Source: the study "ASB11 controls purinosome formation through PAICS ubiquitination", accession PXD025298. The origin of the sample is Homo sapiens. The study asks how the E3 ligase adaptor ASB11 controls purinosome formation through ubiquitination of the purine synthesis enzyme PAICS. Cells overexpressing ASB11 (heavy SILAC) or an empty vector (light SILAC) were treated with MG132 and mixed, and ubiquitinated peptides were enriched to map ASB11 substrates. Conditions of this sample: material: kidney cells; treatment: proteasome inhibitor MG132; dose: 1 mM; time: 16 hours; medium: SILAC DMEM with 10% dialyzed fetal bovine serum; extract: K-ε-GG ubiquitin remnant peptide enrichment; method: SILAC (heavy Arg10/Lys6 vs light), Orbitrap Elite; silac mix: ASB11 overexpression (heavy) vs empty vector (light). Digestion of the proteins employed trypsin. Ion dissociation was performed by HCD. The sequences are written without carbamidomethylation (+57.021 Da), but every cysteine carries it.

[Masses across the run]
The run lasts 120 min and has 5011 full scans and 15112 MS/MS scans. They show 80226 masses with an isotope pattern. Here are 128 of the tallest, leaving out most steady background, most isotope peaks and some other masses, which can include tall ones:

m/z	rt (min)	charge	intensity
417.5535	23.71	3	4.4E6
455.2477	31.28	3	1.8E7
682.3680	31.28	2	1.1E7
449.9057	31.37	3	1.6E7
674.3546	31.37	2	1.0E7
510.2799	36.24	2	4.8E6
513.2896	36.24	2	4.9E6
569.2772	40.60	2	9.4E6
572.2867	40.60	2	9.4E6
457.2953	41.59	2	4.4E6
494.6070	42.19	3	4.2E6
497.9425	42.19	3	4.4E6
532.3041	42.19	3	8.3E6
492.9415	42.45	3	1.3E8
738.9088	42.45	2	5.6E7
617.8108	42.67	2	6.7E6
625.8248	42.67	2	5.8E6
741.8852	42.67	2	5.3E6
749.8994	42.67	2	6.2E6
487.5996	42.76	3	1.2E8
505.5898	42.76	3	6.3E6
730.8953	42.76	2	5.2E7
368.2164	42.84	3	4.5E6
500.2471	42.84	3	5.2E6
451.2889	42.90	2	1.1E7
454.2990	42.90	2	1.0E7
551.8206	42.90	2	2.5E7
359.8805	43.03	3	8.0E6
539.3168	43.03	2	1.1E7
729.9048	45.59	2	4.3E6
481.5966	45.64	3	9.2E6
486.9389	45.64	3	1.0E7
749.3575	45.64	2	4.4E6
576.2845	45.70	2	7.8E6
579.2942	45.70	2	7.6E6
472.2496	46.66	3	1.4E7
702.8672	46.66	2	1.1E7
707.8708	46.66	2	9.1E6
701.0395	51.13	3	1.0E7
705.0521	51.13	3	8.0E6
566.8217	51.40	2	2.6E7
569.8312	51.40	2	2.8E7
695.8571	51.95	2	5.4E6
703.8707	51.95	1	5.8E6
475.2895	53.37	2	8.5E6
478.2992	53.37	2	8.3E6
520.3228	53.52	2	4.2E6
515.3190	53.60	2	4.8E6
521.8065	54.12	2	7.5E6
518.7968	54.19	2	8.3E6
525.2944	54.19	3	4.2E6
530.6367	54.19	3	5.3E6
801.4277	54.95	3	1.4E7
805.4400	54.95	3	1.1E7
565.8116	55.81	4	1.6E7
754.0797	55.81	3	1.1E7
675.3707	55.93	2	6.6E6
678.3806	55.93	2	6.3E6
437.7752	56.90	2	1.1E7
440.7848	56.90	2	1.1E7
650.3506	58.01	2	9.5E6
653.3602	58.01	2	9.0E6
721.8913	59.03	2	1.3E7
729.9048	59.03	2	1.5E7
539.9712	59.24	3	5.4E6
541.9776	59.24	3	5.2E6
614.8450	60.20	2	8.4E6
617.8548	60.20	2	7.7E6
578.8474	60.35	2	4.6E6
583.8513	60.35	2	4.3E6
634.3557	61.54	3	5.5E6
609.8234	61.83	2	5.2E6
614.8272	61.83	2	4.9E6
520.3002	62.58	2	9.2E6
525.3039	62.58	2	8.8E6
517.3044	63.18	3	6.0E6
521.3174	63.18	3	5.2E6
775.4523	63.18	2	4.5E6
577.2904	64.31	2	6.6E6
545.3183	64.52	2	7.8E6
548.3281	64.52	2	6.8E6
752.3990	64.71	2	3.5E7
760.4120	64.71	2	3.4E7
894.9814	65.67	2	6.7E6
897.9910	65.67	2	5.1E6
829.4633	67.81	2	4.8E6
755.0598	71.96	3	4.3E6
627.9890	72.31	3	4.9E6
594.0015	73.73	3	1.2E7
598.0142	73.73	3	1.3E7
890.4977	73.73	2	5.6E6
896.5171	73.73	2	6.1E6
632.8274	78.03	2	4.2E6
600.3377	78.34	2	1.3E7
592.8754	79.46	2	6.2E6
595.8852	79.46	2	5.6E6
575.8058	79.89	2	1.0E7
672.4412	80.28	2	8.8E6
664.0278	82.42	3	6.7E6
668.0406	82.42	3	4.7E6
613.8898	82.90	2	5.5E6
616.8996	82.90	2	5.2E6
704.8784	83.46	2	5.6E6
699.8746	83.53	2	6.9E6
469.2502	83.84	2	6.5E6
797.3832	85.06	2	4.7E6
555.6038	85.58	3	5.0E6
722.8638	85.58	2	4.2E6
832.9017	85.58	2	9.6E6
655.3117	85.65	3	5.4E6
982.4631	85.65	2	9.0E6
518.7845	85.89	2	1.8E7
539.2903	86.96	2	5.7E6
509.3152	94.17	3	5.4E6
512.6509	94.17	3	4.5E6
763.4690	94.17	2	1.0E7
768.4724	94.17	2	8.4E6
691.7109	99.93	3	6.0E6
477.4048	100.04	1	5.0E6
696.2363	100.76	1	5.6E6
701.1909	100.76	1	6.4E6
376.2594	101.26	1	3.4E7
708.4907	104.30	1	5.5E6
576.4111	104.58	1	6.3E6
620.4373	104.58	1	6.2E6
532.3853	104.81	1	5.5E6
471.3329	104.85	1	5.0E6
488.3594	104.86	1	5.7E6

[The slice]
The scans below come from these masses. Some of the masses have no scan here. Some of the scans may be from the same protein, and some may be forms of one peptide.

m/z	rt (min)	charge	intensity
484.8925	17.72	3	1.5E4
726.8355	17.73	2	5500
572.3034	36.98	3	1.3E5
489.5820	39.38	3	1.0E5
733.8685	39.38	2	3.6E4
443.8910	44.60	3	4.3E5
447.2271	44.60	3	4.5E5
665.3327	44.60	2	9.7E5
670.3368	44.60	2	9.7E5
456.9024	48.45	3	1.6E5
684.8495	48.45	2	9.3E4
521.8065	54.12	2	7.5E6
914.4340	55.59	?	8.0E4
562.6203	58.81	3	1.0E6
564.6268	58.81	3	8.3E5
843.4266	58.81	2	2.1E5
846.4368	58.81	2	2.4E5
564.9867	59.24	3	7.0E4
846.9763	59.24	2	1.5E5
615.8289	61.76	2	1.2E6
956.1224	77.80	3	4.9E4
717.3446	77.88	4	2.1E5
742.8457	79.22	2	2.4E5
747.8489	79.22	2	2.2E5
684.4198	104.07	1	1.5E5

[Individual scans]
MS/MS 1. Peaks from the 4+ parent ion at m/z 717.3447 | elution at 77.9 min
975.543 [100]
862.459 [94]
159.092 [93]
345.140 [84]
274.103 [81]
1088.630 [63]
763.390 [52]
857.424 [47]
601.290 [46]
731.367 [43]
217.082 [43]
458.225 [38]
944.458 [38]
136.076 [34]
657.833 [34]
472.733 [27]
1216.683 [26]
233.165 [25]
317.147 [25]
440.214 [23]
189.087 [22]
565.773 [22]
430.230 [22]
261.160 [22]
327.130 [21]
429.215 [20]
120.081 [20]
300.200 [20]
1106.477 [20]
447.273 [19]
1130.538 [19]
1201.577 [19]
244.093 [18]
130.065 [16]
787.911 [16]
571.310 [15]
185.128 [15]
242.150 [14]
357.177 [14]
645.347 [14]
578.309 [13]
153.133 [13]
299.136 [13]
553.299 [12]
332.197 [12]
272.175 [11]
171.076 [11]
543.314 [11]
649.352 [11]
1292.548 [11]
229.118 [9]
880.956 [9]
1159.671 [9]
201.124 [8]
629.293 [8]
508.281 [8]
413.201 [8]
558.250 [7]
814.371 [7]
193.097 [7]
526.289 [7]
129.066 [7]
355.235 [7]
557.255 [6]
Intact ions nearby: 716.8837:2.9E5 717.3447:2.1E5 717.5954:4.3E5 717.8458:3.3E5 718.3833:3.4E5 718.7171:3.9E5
Best match: LDSQNAQGYEWIFIAWSPDHSHVR(+10.01) (very strong, 99%)
From: Twinfilin-1 (TWF1, Q12792)
Matched peaks: 120.081 imm F, 136.076 imm Y, 159.092 imm W, 185.128 y1, 201.124 a2, 229.118 b2, 332.197 FIA internal, 429.215 y7++, 472.733 y8++, 557.255 y9-NH3++, 558.250 b5, 565.773 y9++, 601.290 y10++, 629.293 b6, 645.347 y5, 657.833 y11++, 731.367 y12++, 787.911 y13++, 814.371 b8, 857.424 y7, 880.956 y14++, 944.458 y8, 1106.477 b10, 1130.538 y9, 1201.577 y10, 1292.548 b11

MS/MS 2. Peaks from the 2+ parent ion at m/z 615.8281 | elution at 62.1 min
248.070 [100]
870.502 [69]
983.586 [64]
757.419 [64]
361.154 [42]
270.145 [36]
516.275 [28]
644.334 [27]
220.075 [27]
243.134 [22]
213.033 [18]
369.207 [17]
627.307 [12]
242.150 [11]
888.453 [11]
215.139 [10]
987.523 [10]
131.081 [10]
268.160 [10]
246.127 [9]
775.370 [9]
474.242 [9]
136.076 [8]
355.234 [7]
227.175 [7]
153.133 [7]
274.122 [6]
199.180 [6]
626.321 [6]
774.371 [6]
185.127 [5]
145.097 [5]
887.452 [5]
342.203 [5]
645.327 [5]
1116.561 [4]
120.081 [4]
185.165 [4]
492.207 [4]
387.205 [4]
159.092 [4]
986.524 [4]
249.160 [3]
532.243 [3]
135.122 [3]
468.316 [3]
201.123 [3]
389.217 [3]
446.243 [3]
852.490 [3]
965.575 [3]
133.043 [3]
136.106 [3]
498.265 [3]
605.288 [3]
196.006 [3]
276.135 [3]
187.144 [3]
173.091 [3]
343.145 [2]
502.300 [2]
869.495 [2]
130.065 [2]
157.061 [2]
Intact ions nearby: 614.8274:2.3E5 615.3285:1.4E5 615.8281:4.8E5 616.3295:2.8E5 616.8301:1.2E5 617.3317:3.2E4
Best match: SCLLLQFTDK(+6.02) (very strong, 99%)
From: Ras-related protein Rab-2A (RAB2A, P61019) (or a close relative)
Matched peaks: 120.081 imm F, 133.043 imm C(cam), 135.122 y1-H2O, 136.106 y1-NH3, 153.133 y1, 199.180 LL-CO internal, 220.075 a2, 227.175 LL internal, 242.150 LQ internal, 246.127 CL-CO internal, 248.070 b2, 268.160 y2, 274.122 CL internal, 276.135 QF internal, 343.145 b3-H2O, 355.234 LLQ internal, 361.154 b3, 369.207 y3, 387.205 CLL internal, 389.217 LQF internal, 446.243 a4, 468.316 LLLQ internal, 474.242 b4, 492.207 QFTD internal, 498.265 y4-H2O, 502.300 LLQF internal, 516.275 y4, 626.321 y5-H2O, 627.307 y5-NH3, 644.334 y5, 645.327 y5 isotope, 757.419 y6, 852.490 y7-H2O, 870.502 y7, 965.575 y8-H2O, 983.586 y8

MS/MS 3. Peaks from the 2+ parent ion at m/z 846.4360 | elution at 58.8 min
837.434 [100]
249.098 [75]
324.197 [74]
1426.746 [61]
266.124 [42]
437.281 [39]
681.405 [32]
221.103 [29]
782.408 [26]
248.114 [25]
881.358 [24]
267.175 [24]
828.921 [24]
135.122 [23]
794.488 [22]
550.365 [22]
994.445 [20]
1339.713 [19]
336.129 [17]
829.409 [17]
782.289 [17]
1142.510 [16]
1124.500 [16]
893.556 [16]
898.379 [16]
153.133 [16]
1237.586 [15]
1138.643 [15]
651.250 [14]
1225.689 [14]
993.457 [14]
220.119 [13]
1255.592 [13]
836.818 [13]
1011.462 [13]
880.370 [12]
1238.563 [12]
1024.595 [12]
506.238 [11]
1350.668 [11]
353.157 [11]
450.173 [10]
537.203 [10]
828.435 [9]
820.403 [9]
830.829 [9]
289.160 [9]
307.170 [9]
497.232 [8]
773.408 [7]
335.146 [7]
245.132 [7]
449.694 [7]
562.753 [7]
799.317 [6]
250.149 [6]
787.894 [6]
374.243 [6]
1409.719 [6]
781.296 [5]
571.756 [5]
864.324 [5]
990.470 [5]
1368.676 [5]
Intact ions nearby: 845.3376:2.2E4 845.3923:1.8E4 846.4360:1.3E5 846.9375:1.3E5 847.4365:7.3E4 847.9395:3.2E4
Best match: QHSNSNMVIMLIGNK(+6.02) (very strong, 99%)
From: Ras-related protein Rab-2A (RAB2A, P61019)
Matched peaks: 135.122 y1-H2O, 153.133 y1, 245.132 IM internal, 248.114 b2-H2O, 249.098 b2-NH3, 250.149 y2-NH3, 266.124 b2, 267.175 y2, 307.170 y3-NH3, 324.197 y3, 335.146 b3-H2O, 336.129 b3-NH3, 353.157 b3, 437.281 y4, 449.694 b8++, 450.173 b4-NH3, 497.232 b9-H2O++, 506.238 b9++, 537.203 b5-NH3, 550.365 y5, 562.753 b10-H2O++, 571.756 b10++, 651.250 b6-NH3, 681.405 y6, 773.408 y14-H2O++, 781.296 b7-H2O, 782.289 b7-NH3, 782.408 y14++, 794.488 y7, 799.317 b7, 837.434 prec-H2O++, 880.370 b8-H2O, 881.358 b8-NH3, 893.556 y8, 898.379 b8, 993.457 b9-H2O, 994.445 b9-NH3, 1011.462 b9, 1024.595 y9, 1124.500 b10-H2O, 1138.643 y10, 1142.510 b10, 1237.586 b11-H2O, 1238.563 b11-NH3, 1255.592 b11, 1339.713 y12, 1350.668 b12-H2O, 1368.676 b12, 1409.719 y13-NH3, 1426.746 y13

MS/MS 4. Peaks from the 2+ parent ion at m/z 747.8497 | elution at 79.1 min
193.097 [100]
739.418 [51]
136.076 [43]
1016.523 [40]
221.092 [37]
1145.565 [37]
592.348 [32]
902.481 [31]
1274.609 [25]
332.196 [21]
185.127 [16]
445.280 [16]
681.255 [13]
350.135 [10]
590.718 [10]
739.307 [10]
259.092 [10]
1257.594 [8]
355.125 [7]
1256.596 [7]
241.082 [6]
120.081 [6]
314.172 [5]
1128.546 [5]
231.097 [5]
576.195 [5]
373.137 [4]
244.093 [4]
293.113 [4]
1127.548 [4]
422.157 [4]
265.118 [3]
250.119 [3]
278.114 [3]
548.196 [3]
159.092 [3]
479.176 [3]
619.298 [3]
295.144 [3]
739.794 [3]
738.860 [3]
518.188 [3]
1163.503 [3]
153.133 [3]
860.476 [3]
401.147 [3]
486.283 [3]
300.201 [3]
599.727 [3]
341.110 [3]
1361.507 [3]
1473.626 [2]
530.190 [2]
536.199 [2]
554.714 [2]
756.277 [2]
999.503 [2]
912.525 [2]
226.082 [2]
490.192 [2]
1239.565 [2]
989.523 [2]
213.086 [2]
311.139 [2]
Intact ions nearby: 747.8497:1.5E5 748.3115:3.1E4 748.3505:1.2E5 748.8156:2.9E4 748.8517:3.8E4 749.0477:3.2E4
Best match: GYEENYFFIFR(+10.01) (very strong, 99%)
From: RNA polymerase II-associated factor 1 homolog (PAF1, Q8N7H5)
Matched peaks: 120.081 imm F, 136.076 imm Y, 185.127 y1, 193.097 a2, 221.092 b2, 226.082 EN-H2O internal, 231.097 EE-CO internal, 241.082 EE-H2O internal, 244.093 EN internal, 250.119 NY-CO internal, 259.092 EE internal, 265.118 YE-CO internal, 278.114 NY internal, 293.113 YE internal, 295.144 FF internal, 311.139 YF internal, 332.196 y2, 350.135 b3, 355.125 EEN-H2O internal, 373.137 EEN internal, 422.157 YEE internal, 445.280 y3, 479.176 b4, 536.199 YEEN internal, 576.195 b5-NH3, 592.348 y4, 739.418 y5, 756.277 b6, 902.481 y6, 999.503 y7-NH3, 1016.523 y7, 1127.548 y8-H2O, 1128.546 y8-NH3, 1145.565 y8, 1163.503 b9, 1256.596 y9-H2O, 1257.594 y9-H2O isotope, 1274.609 y9

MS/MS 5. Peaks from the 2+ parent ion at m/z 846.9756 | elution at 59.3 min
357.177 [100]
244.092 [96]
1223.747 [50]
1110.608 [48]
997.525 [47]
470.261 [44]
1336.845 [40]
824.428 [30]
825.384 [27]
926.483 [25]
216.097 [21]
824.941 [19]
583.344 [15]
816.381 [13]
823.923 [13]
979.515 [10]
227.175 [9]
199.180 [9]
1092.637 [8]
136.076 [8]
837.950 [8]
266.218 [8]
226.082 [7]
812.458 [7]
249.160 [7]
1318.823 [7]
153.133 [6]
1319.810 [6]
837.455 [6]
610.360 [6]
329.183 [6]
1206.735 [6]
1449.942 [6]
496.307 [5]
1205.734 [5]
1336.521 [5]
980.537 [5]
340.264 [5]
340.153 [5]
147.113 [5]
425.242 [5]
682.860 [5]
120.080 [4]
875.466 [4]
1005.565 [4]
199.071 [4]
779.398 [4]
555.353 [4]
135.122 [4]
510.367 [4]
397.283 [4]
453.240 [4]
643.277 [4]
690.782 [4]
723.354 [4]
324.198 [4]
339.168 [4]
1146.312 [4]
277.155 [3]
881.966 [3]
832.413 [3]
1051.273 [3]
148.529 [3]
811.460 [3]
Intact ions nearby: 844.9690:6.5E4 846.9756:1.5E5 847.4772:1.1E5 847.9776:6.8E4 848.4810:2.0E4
Best match: NEIIILANTTNTELK(+6.02) (very strong, 99%)
From: Twinfilin-1 (TWF1, Q12792)
Matched peaks: 135.122 y1-H2O, 153.133 y1, 199.180 II-CO internal, 216.097 a2, 226.082 b2-H2O, 227.175 II internal, 244.092 b2, 266.218 y2, 329.183 a3, 339.168 b3-H2O, 340.153 b3-NH3, 340.264 III internal, 357.177 b3, 470.261 b4, 496.307 y4, 555.353 a5, 583.344 b5, 926.483 y8, 979.515 y9-H2O, 997.525 y9, 1110.608 y10

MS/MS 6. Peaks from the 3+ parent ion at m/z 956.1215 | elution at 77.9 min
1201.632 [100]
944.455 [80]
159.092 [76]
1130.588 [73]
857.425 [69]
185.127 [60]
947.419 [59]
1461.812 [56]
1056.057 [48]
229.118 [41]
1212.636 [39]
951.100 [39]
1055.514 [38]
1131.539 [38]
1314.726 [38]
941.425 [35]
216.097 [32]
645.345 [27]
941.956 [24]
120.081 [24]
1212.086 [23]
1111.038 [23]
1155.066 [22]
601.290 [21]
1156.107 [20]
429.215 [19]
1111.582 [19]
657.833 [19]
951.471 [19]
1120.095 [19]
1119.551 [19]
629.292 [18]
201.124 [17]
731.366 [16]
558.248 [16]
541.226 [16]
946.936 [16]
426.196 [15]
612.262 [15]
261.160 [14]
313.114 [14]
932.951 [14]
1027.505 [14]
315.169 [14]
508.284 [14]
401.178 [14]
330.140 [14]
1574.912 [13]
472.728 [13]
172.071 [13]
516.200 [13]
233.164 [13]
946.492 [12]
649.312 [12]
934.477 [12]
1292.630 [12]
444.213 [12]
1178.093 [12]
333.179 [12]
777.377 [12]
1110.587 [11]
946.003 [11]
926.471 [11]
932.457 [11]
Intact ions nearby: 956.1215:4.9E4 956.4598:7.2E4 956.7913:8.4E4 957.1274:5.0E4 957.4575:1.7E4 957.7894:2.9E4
Same neutral mass as scan 1, in a different charge state and at about the same time. Recurring here: that scan's y5, y7, y7++, y8, y8++, y10++, y11++ and y12++.
Best match: LDSQNAQGYEWIFIAWSPDHSHVR(+10.01) (very strong, 99%)
From: Twinfilin-1 (TWF1, Q12792)
Matched peaks: 120.081 imm F, 159.092 imm W, 185.127 y1, 201.124 a2, 216.097 SQ internal, 229.118 b2, 233.164 IF-CO internal, 261.160 IF internal, 330.140 SQN internal, 401.178 SQNA internal, 426.196 b4-H2O, 429.215 y7++, 444.213 b4, 472.728 y8++, 508.284 y4, 541.226 b5-NH3, 558.248 b5, 601.290 y10++, 612.262 b6-NH3, 629.292 b6, 645.345 y5, 649.312 y11-NH3++, 657.833 y11++, 731.366 y12++, 857.425 y7, 944.455 y8, 1055.514 y17++, 1111.038 y18-NH3++, 1119.551 y18++, 1155.066 y19++, 1212.086 y20++

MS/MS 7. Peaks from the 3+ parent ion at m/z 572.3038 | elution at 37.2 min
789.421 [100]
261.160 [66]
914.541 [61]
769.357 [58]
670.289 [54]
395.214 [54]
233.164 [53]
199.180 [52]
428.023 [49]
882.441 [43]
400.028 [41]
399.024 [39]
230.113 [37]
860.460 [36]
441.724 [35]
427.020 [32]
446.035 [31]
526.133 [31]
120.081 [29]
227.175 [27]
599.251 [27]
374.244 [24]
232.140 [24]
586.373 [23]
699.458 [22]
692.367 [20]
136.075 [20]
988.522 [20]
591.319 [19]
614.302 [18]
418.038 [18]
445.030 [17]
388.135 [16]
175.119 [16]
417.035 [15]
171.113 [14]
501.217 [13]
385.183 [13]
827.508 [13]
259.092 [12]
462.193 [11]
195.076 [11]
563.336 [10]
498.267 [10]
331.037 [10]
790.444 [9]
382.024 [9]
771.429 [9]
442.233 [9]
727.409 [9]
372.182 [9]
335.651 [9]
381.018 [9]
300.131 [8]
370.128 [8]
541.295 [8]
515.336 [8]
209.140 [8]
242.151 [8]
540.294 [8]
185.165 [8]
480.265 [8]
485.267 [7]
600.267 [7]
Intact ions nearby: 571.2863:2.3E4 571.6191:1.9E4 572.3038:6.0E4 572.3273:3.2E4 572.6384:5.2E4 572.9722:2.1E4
Best match: LLEEEIQAPTSSK(+114.04)R (very strong, 99%)
From: RNA polymerase II-associated factor 1 homolog (PAF1, Q8N7H5)
Matched peaks: 175.119 y1, 199.180 a2, 227.175 b2, 370.128 EEE-H2O internal, 372.182 LEE internal, 388.135 EEE internal, 395.214 y6++, 442.233 EIQA internal, 485.267 b4, 501.217 LEEE internal, 591.319 y4, 614.302 b5, 692.367 y5, 789.421 y6, 860.460 y7, 988.522 y8
Apparently also in the isolation window: FLIVAHDDGR (2+, m/z 571.80): 232.140 y2, 261.160 b2, 374.244 b3, 462.193 y4, 599.251 y5, 670.289 y6, 769.357 y7, 882.441 y8

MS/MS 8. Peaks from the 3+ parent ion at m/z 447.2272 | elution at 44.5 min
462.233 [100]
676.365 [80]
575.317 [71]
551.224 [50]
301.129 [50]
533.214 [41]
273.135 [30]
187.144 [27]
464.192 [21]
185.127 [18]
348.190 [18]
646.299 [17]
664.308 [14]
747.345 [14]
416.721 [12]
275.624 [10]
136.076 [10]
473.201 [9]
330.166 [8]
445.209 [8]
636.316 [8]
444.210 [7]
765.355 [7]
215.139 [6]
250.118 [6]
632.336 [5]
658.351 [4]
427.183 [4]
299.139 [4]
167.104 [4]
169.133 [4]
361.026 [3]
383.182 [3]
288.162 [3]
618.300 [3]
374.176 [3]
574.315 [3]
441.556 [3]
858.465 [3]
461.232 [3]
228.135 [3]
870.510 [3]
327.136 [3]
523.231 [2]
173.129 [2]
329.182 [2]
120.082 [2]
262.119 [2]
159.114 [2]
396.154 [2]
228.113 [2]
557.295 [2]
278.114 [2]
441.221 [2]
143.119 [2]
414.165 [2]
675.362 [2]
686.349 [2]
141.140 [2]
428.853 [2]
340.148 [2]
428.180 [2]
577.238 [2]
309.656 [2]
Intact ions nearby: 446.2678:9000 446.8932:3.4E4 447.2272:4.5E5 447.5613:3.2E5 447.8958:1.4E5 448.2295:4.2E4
Best match: HYYSITINYR(+10.01) (very strong, 99%)
From: 26S proteasome non-ATPase regulatory subunit 14 (PSMD14, O00487)
Matched peaks: 136.076 imm Y, 185.127 y1, 187.144 IT-CO internal, 215.139 IT internal, 228.135 IN internal, 250.118 NY-CO internal, 273.135 a2, 278.114 NY internal, 288.162 y4++, 299.139 YY-CO internal, 301.129 b2, 327.136 YY internal, 329.182 TIN internal, 348.190 y2, 374.176 b6-H2O++, 383.182 b6++, 396.154 YYS-H2O internal, 414.165 YYS internal, 441.221 prec-H2O+++, 441.556 prec-NH3+++, 445.209 y3-NH3, 462.233 y3, 464.192 b3, 523.231 a4, 533.214 b4-H2O, 551.224 b4, 575.317 y4, 636.316 a5, 646.299 b5-H2O, 658.351 y5-H2O, 664.308 b5, 676.365 y5, 747.345 b6-H2O, 765.355 b6, 858.465 y7-H2O

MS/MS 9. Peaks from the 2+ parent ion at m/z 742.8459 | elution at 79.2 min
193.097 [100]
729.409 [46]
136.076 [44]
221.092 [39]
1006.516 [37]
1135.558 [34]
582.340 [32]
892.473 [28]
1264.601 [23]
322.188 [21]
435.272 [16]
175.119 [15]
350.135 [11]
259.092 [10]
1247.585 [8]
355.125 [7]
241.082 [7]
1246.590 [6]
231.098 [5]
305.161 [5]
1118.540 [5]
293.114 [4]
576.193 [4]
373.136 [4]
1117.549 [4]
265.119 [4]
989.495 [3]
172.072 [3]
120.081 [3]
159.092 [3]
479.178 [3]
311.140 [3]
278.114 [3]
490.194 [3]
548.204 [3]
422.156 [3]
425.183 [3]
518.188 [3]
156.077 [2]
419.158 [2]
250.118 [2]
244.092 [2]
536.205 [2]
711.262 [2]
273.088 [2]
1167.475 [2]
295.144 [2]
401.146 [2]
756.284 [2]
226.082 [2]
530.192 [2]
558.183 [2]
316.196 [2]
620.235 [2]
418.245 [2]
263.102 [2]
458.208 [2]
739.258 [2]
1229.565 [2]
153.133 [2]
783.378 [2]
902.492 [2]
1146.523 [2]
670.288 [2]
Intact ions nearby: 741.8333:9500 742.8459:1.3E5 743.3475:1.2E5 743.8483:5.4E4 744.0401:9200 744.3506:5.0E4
Compared with scan 4, this peptide measures about 10.01 Da lighter. The peaks in common include scan 4's b2, b3, b4 and b6. Moved by the same mass: that scan's y1 to 175.119, y2 to 322.188, y3 to 435.272, y4 to 582.340, y5 to 729.409.
Best match: GYEENYFFIFR (very strong, 99%)
From: RNA polymerase II-associated factor 1 homolog (PAF1, Q8N7H5)
Matched peaks: 120.081 imm F, 136.076 imm Y, 175.119 y1, 193.097 a2, 221.092 b2, 226.082 EN-H2O internal, 231.098 EE-CO internal, 241.082 EE-H2O internal, 244.092 EN internal, 250.118 NY-CO internal, 259.092 EE internal, 265.119 YE-CO internal, 278.114 NY internal, 293.114 YE internal, 295.144 FF internal, 305.161 y2-NH3, 311.140 YF internal, 322.188 y2, 350.135 b3, 355.125 EEN-H2O internal, 373.136 EEN internal, 418.245 y3-NH3, 422.156 YEE internal, 425.183 NYF internal, 435.272 y3, 458.208 YFF internal, 479.178 b4, 536.205 YEEN internal, 576.193 b5-NH3, 582.340 y4, 729.409 y5, 739.258 b6-NH3, 756.284 b6, 892.473 y6, 989.495 y7-NH3, 1006.516 y7, 1117.549 y8-H2O, 1118.540 y8-NH3, 1135.558 y8, 1246.590 y9-H2O, 1247.585 y9-NH3, 1264.601 y9

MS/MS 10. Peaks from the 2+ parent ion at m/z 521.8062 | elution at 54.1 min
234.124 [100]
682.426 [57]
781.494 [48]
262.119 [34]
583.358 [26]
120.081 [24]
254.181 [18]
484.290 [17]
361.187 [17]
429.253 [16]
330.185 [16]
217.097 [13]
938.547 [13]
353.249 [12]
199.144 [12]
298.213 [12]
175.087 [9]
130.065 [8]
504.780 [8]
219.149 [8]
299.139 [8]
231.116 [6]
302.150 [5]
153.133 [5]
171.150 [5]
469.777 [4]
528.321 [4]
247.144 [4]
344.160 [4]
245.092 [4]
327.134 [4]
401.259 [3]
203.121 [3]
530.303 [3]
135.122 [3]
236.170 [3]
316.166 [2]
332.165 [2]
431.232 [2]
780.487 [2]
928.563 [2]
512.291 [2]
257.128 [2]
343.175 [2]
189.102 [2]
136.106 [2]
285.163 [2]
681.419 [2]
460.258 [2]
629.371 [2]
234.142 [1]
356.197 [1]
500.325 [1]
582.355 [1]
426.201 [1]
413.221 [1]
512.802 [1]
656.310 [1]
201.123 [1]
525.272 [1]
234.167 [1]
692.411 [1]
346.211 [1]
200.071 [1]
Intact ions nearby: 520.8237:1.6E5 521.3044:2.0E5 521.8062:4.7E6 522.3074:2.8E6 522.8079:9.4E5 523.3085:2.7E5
Best match: no peptide assigned

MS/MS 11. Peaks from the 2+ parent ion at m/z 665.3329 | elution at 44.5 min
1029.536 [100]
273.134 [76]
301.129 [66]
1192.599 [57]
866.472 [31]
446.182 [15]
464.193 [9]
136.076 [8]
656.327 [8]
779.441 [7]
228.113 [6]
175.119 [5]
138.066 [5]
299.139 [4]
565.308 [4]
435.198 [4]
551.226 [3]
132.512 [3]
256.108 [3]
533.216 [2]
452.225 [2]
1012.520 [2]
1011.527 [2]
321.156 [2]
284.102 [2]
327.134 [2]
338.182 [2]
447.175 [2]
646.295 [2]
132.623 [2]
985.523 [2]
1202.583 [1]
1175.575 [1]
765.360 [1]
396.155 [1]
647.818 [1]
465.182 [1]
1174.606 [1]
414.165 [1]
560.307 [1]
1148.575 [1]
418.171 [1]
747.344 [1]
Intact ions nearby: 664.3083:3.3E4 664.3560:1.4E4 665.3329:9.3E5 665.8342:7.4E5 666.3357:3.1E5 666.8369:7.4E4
Against scan 8, this peptide measures about 10.01 Da lighter. Recurring here: scan 8's b2, b3, b4 and b6. Shifted by that mass: scan 8's y1 to 175.119, y2 to 338.182, y3 to 452.225, y4 to 565.308.
Best match: HYYSITINYR (very strong, 99%)
From: 26S proteasome non-ATPase regulatory subunit 14 (PSMD14, O00487)
Matched peaks: 136.076 imm Y, 175.119 y1, 273.134 a2, 299.139 YY-CO internal, 301.129 b2, 321.156 y2-NH3, 327.134 YY internal, 338.182 y2, 396.155 YYS-H2O internal, 414.165 YYS internal, 435.198 y3-NH3, 446.182 b3-H2O, 452.225 y3, 464.193 b3, 533.216 b4-H2O, 551.226 b4, 565.308 y4, 646.295 b5-H2O, 656.327 prec-H2O++, 747.344 b6-H2O, 765.360 b6, 779.441 y6, 866.472 y7, 1011.527 y8-H2O, 1012.520 y8-H2O isotope, 1029.536 y8, 1175.575 y9-NH3, 1192.599 y9

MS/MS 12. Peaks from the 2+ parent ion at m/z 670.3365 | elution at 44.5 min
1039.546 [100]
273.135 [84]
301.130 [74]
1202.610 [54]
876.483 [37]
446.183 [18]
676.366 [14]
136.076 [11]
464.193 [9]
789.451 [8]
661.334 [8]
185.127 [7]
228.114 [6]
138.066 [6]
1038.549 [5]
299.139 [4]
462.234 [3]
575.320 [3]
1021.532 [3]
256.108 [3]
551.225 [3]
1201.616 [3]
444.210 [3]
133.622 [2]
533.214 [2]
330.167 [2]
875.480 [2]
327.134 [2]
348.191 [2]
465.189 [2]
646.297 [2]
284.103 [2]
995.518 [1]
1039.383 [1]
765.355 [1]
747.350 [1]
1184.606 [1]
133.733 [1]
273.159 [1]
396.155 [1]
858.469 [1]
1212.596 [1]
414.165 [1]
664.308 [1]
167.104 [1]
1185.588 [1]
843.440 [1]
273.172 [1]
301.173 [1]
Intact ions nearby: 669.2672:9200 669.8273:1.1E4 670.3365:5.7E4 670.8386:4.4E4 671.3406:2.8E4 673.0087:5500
Same neutral mass as scan 8, at another charge and at about the same time. Shared peaks include scan 8's b4, b5, b6, y1, y2, y3, y4 and y5.
Best match: HYYSITINYR(+10.01) (very strong, 99%)
From: 26S proteasome non-ATPase regulatory subunit 14 (PSMD14, O00487)
Matched peaks: 136.076 imm Y, 185.127 y1, 273.135 a2, 299.139 YY-CO internal, 301.130 b2, 327.134 YY internal, 348.191 y2, 396.155 YYS-H2O internal, 414.165 YYS internal, 446.183 b3-H2O, 462.234 y3, 464.193 b3, 465.189 b3 isotope, 533.214 b4-H2O, 551.225 b4, 575.320 y4, 646.297 b5-H2O, 661.334 prec-H2O++, 664.308 b5, 676.366 y5, 747.350 b6-H2O, 765.355 b6, 789.451 y6, 858.469 y7-H2O, 876.483 y7, 1021.532 y8-H2O, 1039.546 y8, 1184.606 y9-H2O, 1185.588 y9-NH3, 1202.610 y9

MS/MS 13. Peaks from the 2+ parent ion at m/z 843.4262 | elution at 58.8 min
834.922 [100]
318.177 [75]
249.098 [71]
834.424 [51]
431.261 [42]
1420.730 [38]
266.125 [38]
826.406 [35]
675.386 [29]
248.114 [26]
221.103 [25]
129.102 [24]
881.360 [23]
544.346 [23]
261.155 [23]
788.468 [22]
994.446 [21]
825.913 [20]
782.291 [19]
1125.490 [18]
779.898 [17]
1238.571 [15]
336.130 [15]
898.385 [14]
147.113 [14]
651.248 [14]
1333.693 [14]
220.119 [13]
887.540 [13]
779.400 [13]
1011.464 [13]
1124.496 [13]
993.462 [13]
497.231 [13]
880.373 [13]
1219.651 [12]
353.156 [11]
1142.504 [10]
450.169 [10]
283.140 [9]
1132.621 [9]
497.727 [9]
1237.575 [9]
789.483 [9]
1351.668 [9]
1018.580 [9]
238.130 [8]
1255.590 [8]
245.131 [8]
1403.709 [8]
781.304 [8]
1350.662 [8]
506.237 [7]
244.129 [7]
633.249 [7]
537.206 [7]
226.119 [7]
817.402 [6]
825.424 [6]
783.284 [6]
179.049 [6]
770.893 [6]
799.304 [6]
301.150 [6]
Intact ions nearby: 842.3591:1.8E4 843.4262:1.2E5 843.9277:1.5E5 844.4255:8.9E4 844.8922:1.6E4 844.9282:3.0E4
Compared with scan 3, this peptide measures about 6.02 Da lighter. Recurring here: that scan's b2, b3, b8, b9, b9++, b10 and b11. Shifted by that mass: scan 3's y1 to 147.113, y2 to 261.155, y3 to 318.177, y4 to 431.261, y5 to 544.346.
Best match: QHSNSNMVIMLIGNK (very strong, 99%)
From: Ras-related protein Rab-2A (RAB2A, P61019)
Matched peaks: 129.102 y1-H2O, 147.113 y1, 238.130 a2, 244.129 y2-NH3, 245.131 IM internal, 248.114 b2-H2O, 249.098 b2-NH3, 261.155 y2, 266.125 b2, 301.150 y3-NH3, 318.177 y3, 336.130 b3-NH3, 353.156 b3, 431.261 y4, 450.169 b4-NH3, 497.231 b9-H2O++, 497.727 b9-NH3++, 506.237 b9++, 537.206 b5-NH3, 544.346 y5, 651.248 b6-NH3, 675.386 y6, 779.400 y14++, 779.898 y14++ isotope, 781.304 b7-H2O, 782.291 b7-NH3, 783.284 b7-NH3 isotope, 788.468 y7, 789.483 y7 isotope, 834.424 prec-H2O++, 834.922 prec-H2O++ isotope, 880.373 b8-H2O, 881.360 b8-NH3, 887.540 y8, 898.385 b8, 993.462 b9-H2O, 994.446 b9-NH3, 1011.464 b9, 1018.580 y9, 1124.496 b10-H2O, 1125.490 b10-NH3, 1132.621 y10, 1142.504 b10, 1219.651 y11, 1237.575 b11-H2O, 1238.571 b11-NH3, 1255.590 b11, 1333.693 y12, 1350.662 b12-H2O, 1351.668 b12-H2O isotope, 1403.709 y13-NH3, 1420.730 y13

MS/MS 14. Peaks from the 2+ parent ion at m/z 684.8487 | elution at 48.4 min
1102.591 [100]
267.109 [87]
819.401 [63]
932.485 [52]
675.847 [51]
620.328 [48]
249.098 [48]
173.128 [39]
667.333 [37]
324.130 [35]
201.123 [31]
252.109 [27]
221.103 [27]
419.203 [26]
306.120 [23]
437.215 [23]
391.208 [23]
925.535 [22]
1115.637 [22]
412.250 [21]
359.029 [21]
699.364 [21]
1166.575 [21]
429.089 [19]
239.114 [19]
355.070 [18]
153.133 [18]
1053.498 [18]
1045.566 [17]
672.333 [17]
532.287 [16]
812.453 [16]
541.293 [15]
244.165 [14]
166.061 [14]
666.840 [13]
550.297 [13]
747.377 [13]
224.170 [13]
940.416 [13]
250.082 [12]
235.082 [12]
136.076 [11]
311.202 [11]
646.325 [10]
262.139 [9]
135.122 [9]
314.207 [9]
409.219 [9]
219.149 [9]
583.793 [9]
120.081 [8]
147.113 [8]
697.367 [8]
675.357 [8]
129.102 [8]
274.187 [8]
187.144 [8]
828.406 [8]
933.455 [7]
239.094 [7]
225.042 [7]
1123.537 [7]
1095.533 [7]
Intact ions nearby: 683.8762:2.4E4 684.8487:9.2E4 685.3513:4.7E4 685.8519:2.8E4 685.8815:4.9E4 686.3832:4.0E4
Best match: EHGLIFMETSAK(+6.02) (very strong, 99%)
From: Ras-related protein Rab-2A (RAB2A, P61019) (or a close relative)
Matched peaks: 120.081 imm F, 135.122 y1-H2O, 153.133 y1, 224.170 y2, 239.114 a2, 249.098 b2-H2O, 267.109 b2, 306.120 b3-H2O, 311.202 y3, 324.130 b3, 409.219 a4, 412.250 y4, 419.203 b4-H2O, 437.215 b4, 532.287 b5-H2O, 541.293 y5, 550.297 b5, 620.328 y11++, 672.333 y6, 675.847 prec-H2O++, 697.367 b6, 819.401 y7, 828.406 b7, 932.485 y8, 1045.566 y9, 1102.591 y10

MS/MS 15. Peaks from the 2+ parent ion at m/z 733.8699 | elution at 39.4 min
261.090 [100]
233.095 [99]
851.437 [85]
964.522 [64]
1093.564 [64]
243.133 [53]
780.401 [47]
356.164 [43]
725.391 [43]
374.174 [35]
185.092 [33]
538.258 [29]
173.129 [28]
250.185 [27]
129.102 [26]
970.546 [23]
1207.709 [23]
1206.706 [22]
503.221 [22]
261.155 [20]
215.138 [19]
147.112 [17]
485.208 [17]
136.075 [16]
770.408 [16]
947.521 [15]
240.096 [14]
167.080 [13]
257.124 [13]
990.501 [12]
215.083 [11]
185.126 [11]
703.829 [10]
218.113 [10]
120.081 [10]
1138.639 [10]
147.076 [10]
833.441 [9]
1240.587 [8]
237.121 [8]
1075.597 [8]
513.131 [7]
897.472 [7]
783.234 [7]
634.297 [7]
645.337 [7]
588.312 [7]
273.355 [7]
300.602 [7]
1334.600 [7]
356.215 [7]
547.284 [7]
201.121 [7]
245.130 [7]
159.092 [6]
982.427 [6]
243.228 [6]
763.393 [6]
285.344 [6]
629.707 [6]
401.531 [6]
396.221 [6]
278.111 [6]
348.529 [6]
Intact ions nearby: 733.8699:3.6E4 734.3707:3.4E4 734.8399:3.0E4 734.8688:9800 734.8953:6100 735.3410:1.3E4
Best match: EMLELAK(+114.04)NYNK (very strong, 99%)
From: 26S proteasome non-ATPase regulatory subunit 14 (PSMD14, O00487)
Matched peaks: 129.102 y1-H2O, 136.075 imm Y, 147.112 y1, 185.126 LA internal, 215.138 LE-CO internal, 233.095 a2, 243.133 LE internal, 245.130 ML internal, 261.090 b2, 261.155 y2, 278.111 NY internal, 356.164 b3-H2O, 356.215 LEL internal, 374.174 b3, 485.208 b4-H2O, 503.221 b4, 538.258 y4, 547.284 y8++, 634.297 K(+114.04)NYN internal, 780.401 y5, 851.437 y6, 964.522 y7, 1093.564 y8

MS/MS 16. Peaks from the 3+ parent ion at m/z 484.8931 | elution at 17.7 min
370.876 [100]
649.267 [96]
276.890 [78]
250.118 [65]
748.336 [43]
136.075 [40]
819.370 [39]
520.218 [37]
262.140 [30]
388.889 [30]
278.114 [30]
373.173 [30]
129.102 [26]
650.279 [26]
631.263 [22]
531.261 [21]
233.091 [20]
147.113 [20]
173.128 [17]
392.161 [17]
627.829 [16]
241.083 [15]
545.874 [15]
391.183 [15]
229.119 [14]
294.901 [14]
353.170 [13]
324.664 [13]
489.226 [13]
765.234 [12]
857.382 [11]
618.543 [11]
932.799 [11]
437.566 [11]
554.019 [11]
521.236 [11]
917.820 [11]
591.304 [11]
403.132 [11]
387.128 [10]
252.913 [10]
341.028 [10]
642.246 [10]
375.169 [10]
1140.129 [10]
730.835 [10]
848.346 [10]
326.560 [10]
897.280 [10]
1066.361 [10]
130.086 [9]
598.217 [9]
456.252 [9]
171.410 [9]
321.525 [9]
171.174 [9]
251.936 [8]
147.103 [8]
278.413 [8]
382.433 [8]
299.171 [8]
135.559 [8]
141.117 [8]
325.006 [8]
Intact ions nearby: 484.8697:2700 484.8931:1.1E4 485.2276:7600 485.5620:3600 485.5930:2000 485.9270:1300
Best match: NYNK(+114.04)AVEEEDK (very strong, 99%)
From: 26S proteasome non-ATPase regulatory subunit 14 (PSMD14, O00487)
Matched peaks: 129.102 y1-H2O, 130.086 y1-NH3, 136.075 imm Y, 147.113 y1, 229.119 VE internal, 250.118 a2, 262.140 y2, 278.114 b2, 353.170 b5++, 373.173 y3-H2O, 391.183 y3, 392.161 b3, 531.261 y8++, 631.263 y5-H2O, 649.267 y5, 650.279 y5 isotope, 748.336 y6, 819.370 y7

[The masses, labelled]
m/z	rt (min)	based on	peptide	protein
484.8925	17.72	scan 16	NYNK(+114.04)AVEEEDK	PSMD14
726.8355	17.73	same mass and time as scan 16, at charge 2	NYNK(+114.04)AVEEEDK	PSMD14
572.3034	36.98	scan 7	LLEEEIQAPTSSK(+114.04)R	PAF1
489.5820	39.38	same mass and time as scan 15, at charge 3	EMLELAK(+114.04)NYNK	PSMD14
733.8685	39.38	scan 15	EMLELAK(+114.04)NYNK	PSMD14
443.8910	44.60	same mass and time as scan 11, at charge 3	HYYSITINYR	PSMD14
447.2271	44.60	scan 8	HYYSITINYR(+10.01)	PSMD14
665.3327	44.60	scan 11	HYYSITINYR	PSMD14
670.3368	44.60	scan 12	HYYSITINYR(+10.01)	PSMD14
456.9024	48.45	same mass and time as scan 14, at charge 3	EHGLIFMETSAK(+6.02)	RAB2A (or a close relative)
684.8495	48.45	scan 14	EHGLIFMETSAK(+6.02)	RAB2A (or a close relative)
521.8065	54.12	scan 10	no label	-
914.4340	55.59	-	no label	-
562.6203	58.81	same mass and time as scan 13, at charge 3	QHSNSNMVIMLIGNK	RAB2A
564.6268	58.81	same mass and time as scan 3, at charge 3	QHSNSNMVIMLIGNK(+6.02)	RAB2A
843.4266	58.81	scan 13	QHSNSNMVIMLIGNK	RAB2A
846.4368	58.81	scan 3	QHSNSNMVIMLIGNK(+6.02)	RAB2A
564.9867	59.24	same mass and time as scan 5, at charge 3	NEIIILANTTNTELK(+6.02)	TWF1
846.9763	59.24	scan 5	NEIIILANTTNTELK(+6.02)	TWF1
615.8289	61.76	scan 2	SCLLLQFTDK(+6.02)	RAB2A (or a close relative)
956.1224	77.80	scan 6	LDSQNAQGYEWIFIAWSPDHSHVR(+10.01)	TWF1
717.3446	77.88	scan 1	LDSQNAQGYEWIFIAWSPDHSHVR(+10.01)	TWF1
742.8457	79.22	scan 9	GYEENYFFIFR	PAF1
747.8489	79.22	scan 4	GYEENYFFIFR(+10.01)	PAF1
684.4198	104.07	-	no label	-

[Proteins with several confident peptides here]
- Scans 1, 5 and 6: 2 peptides of Twinfilin-1 (TWF1, Q12792). These scans cover residues 73-96 and 209-223 of its 350 residues.
- Scans 2, 3, 13 and 14: 3 peptides of Ras-related protein Rab-2A (RAB2A, P61019). These scans cover residues 20-29, 106-120 and 140-151 of its 212 residues. 2 of the peptides could also come from a close relative.
- Scans 4, 7 and 9: 2 peptides of RNA polymerase II-associated factor 1 homolog (PAF1, Q8N7H5). These scans cover residues 107-120 and 306-316 of its 531 residues.
- Scans 8, 11, 12, 15 and 16: 3 peptides of 26S proteasome non-ATPase regulatory subunit 14 (PSMD14, O00487). These scans cover residues 199-208 and 247-264 of its 310 residues.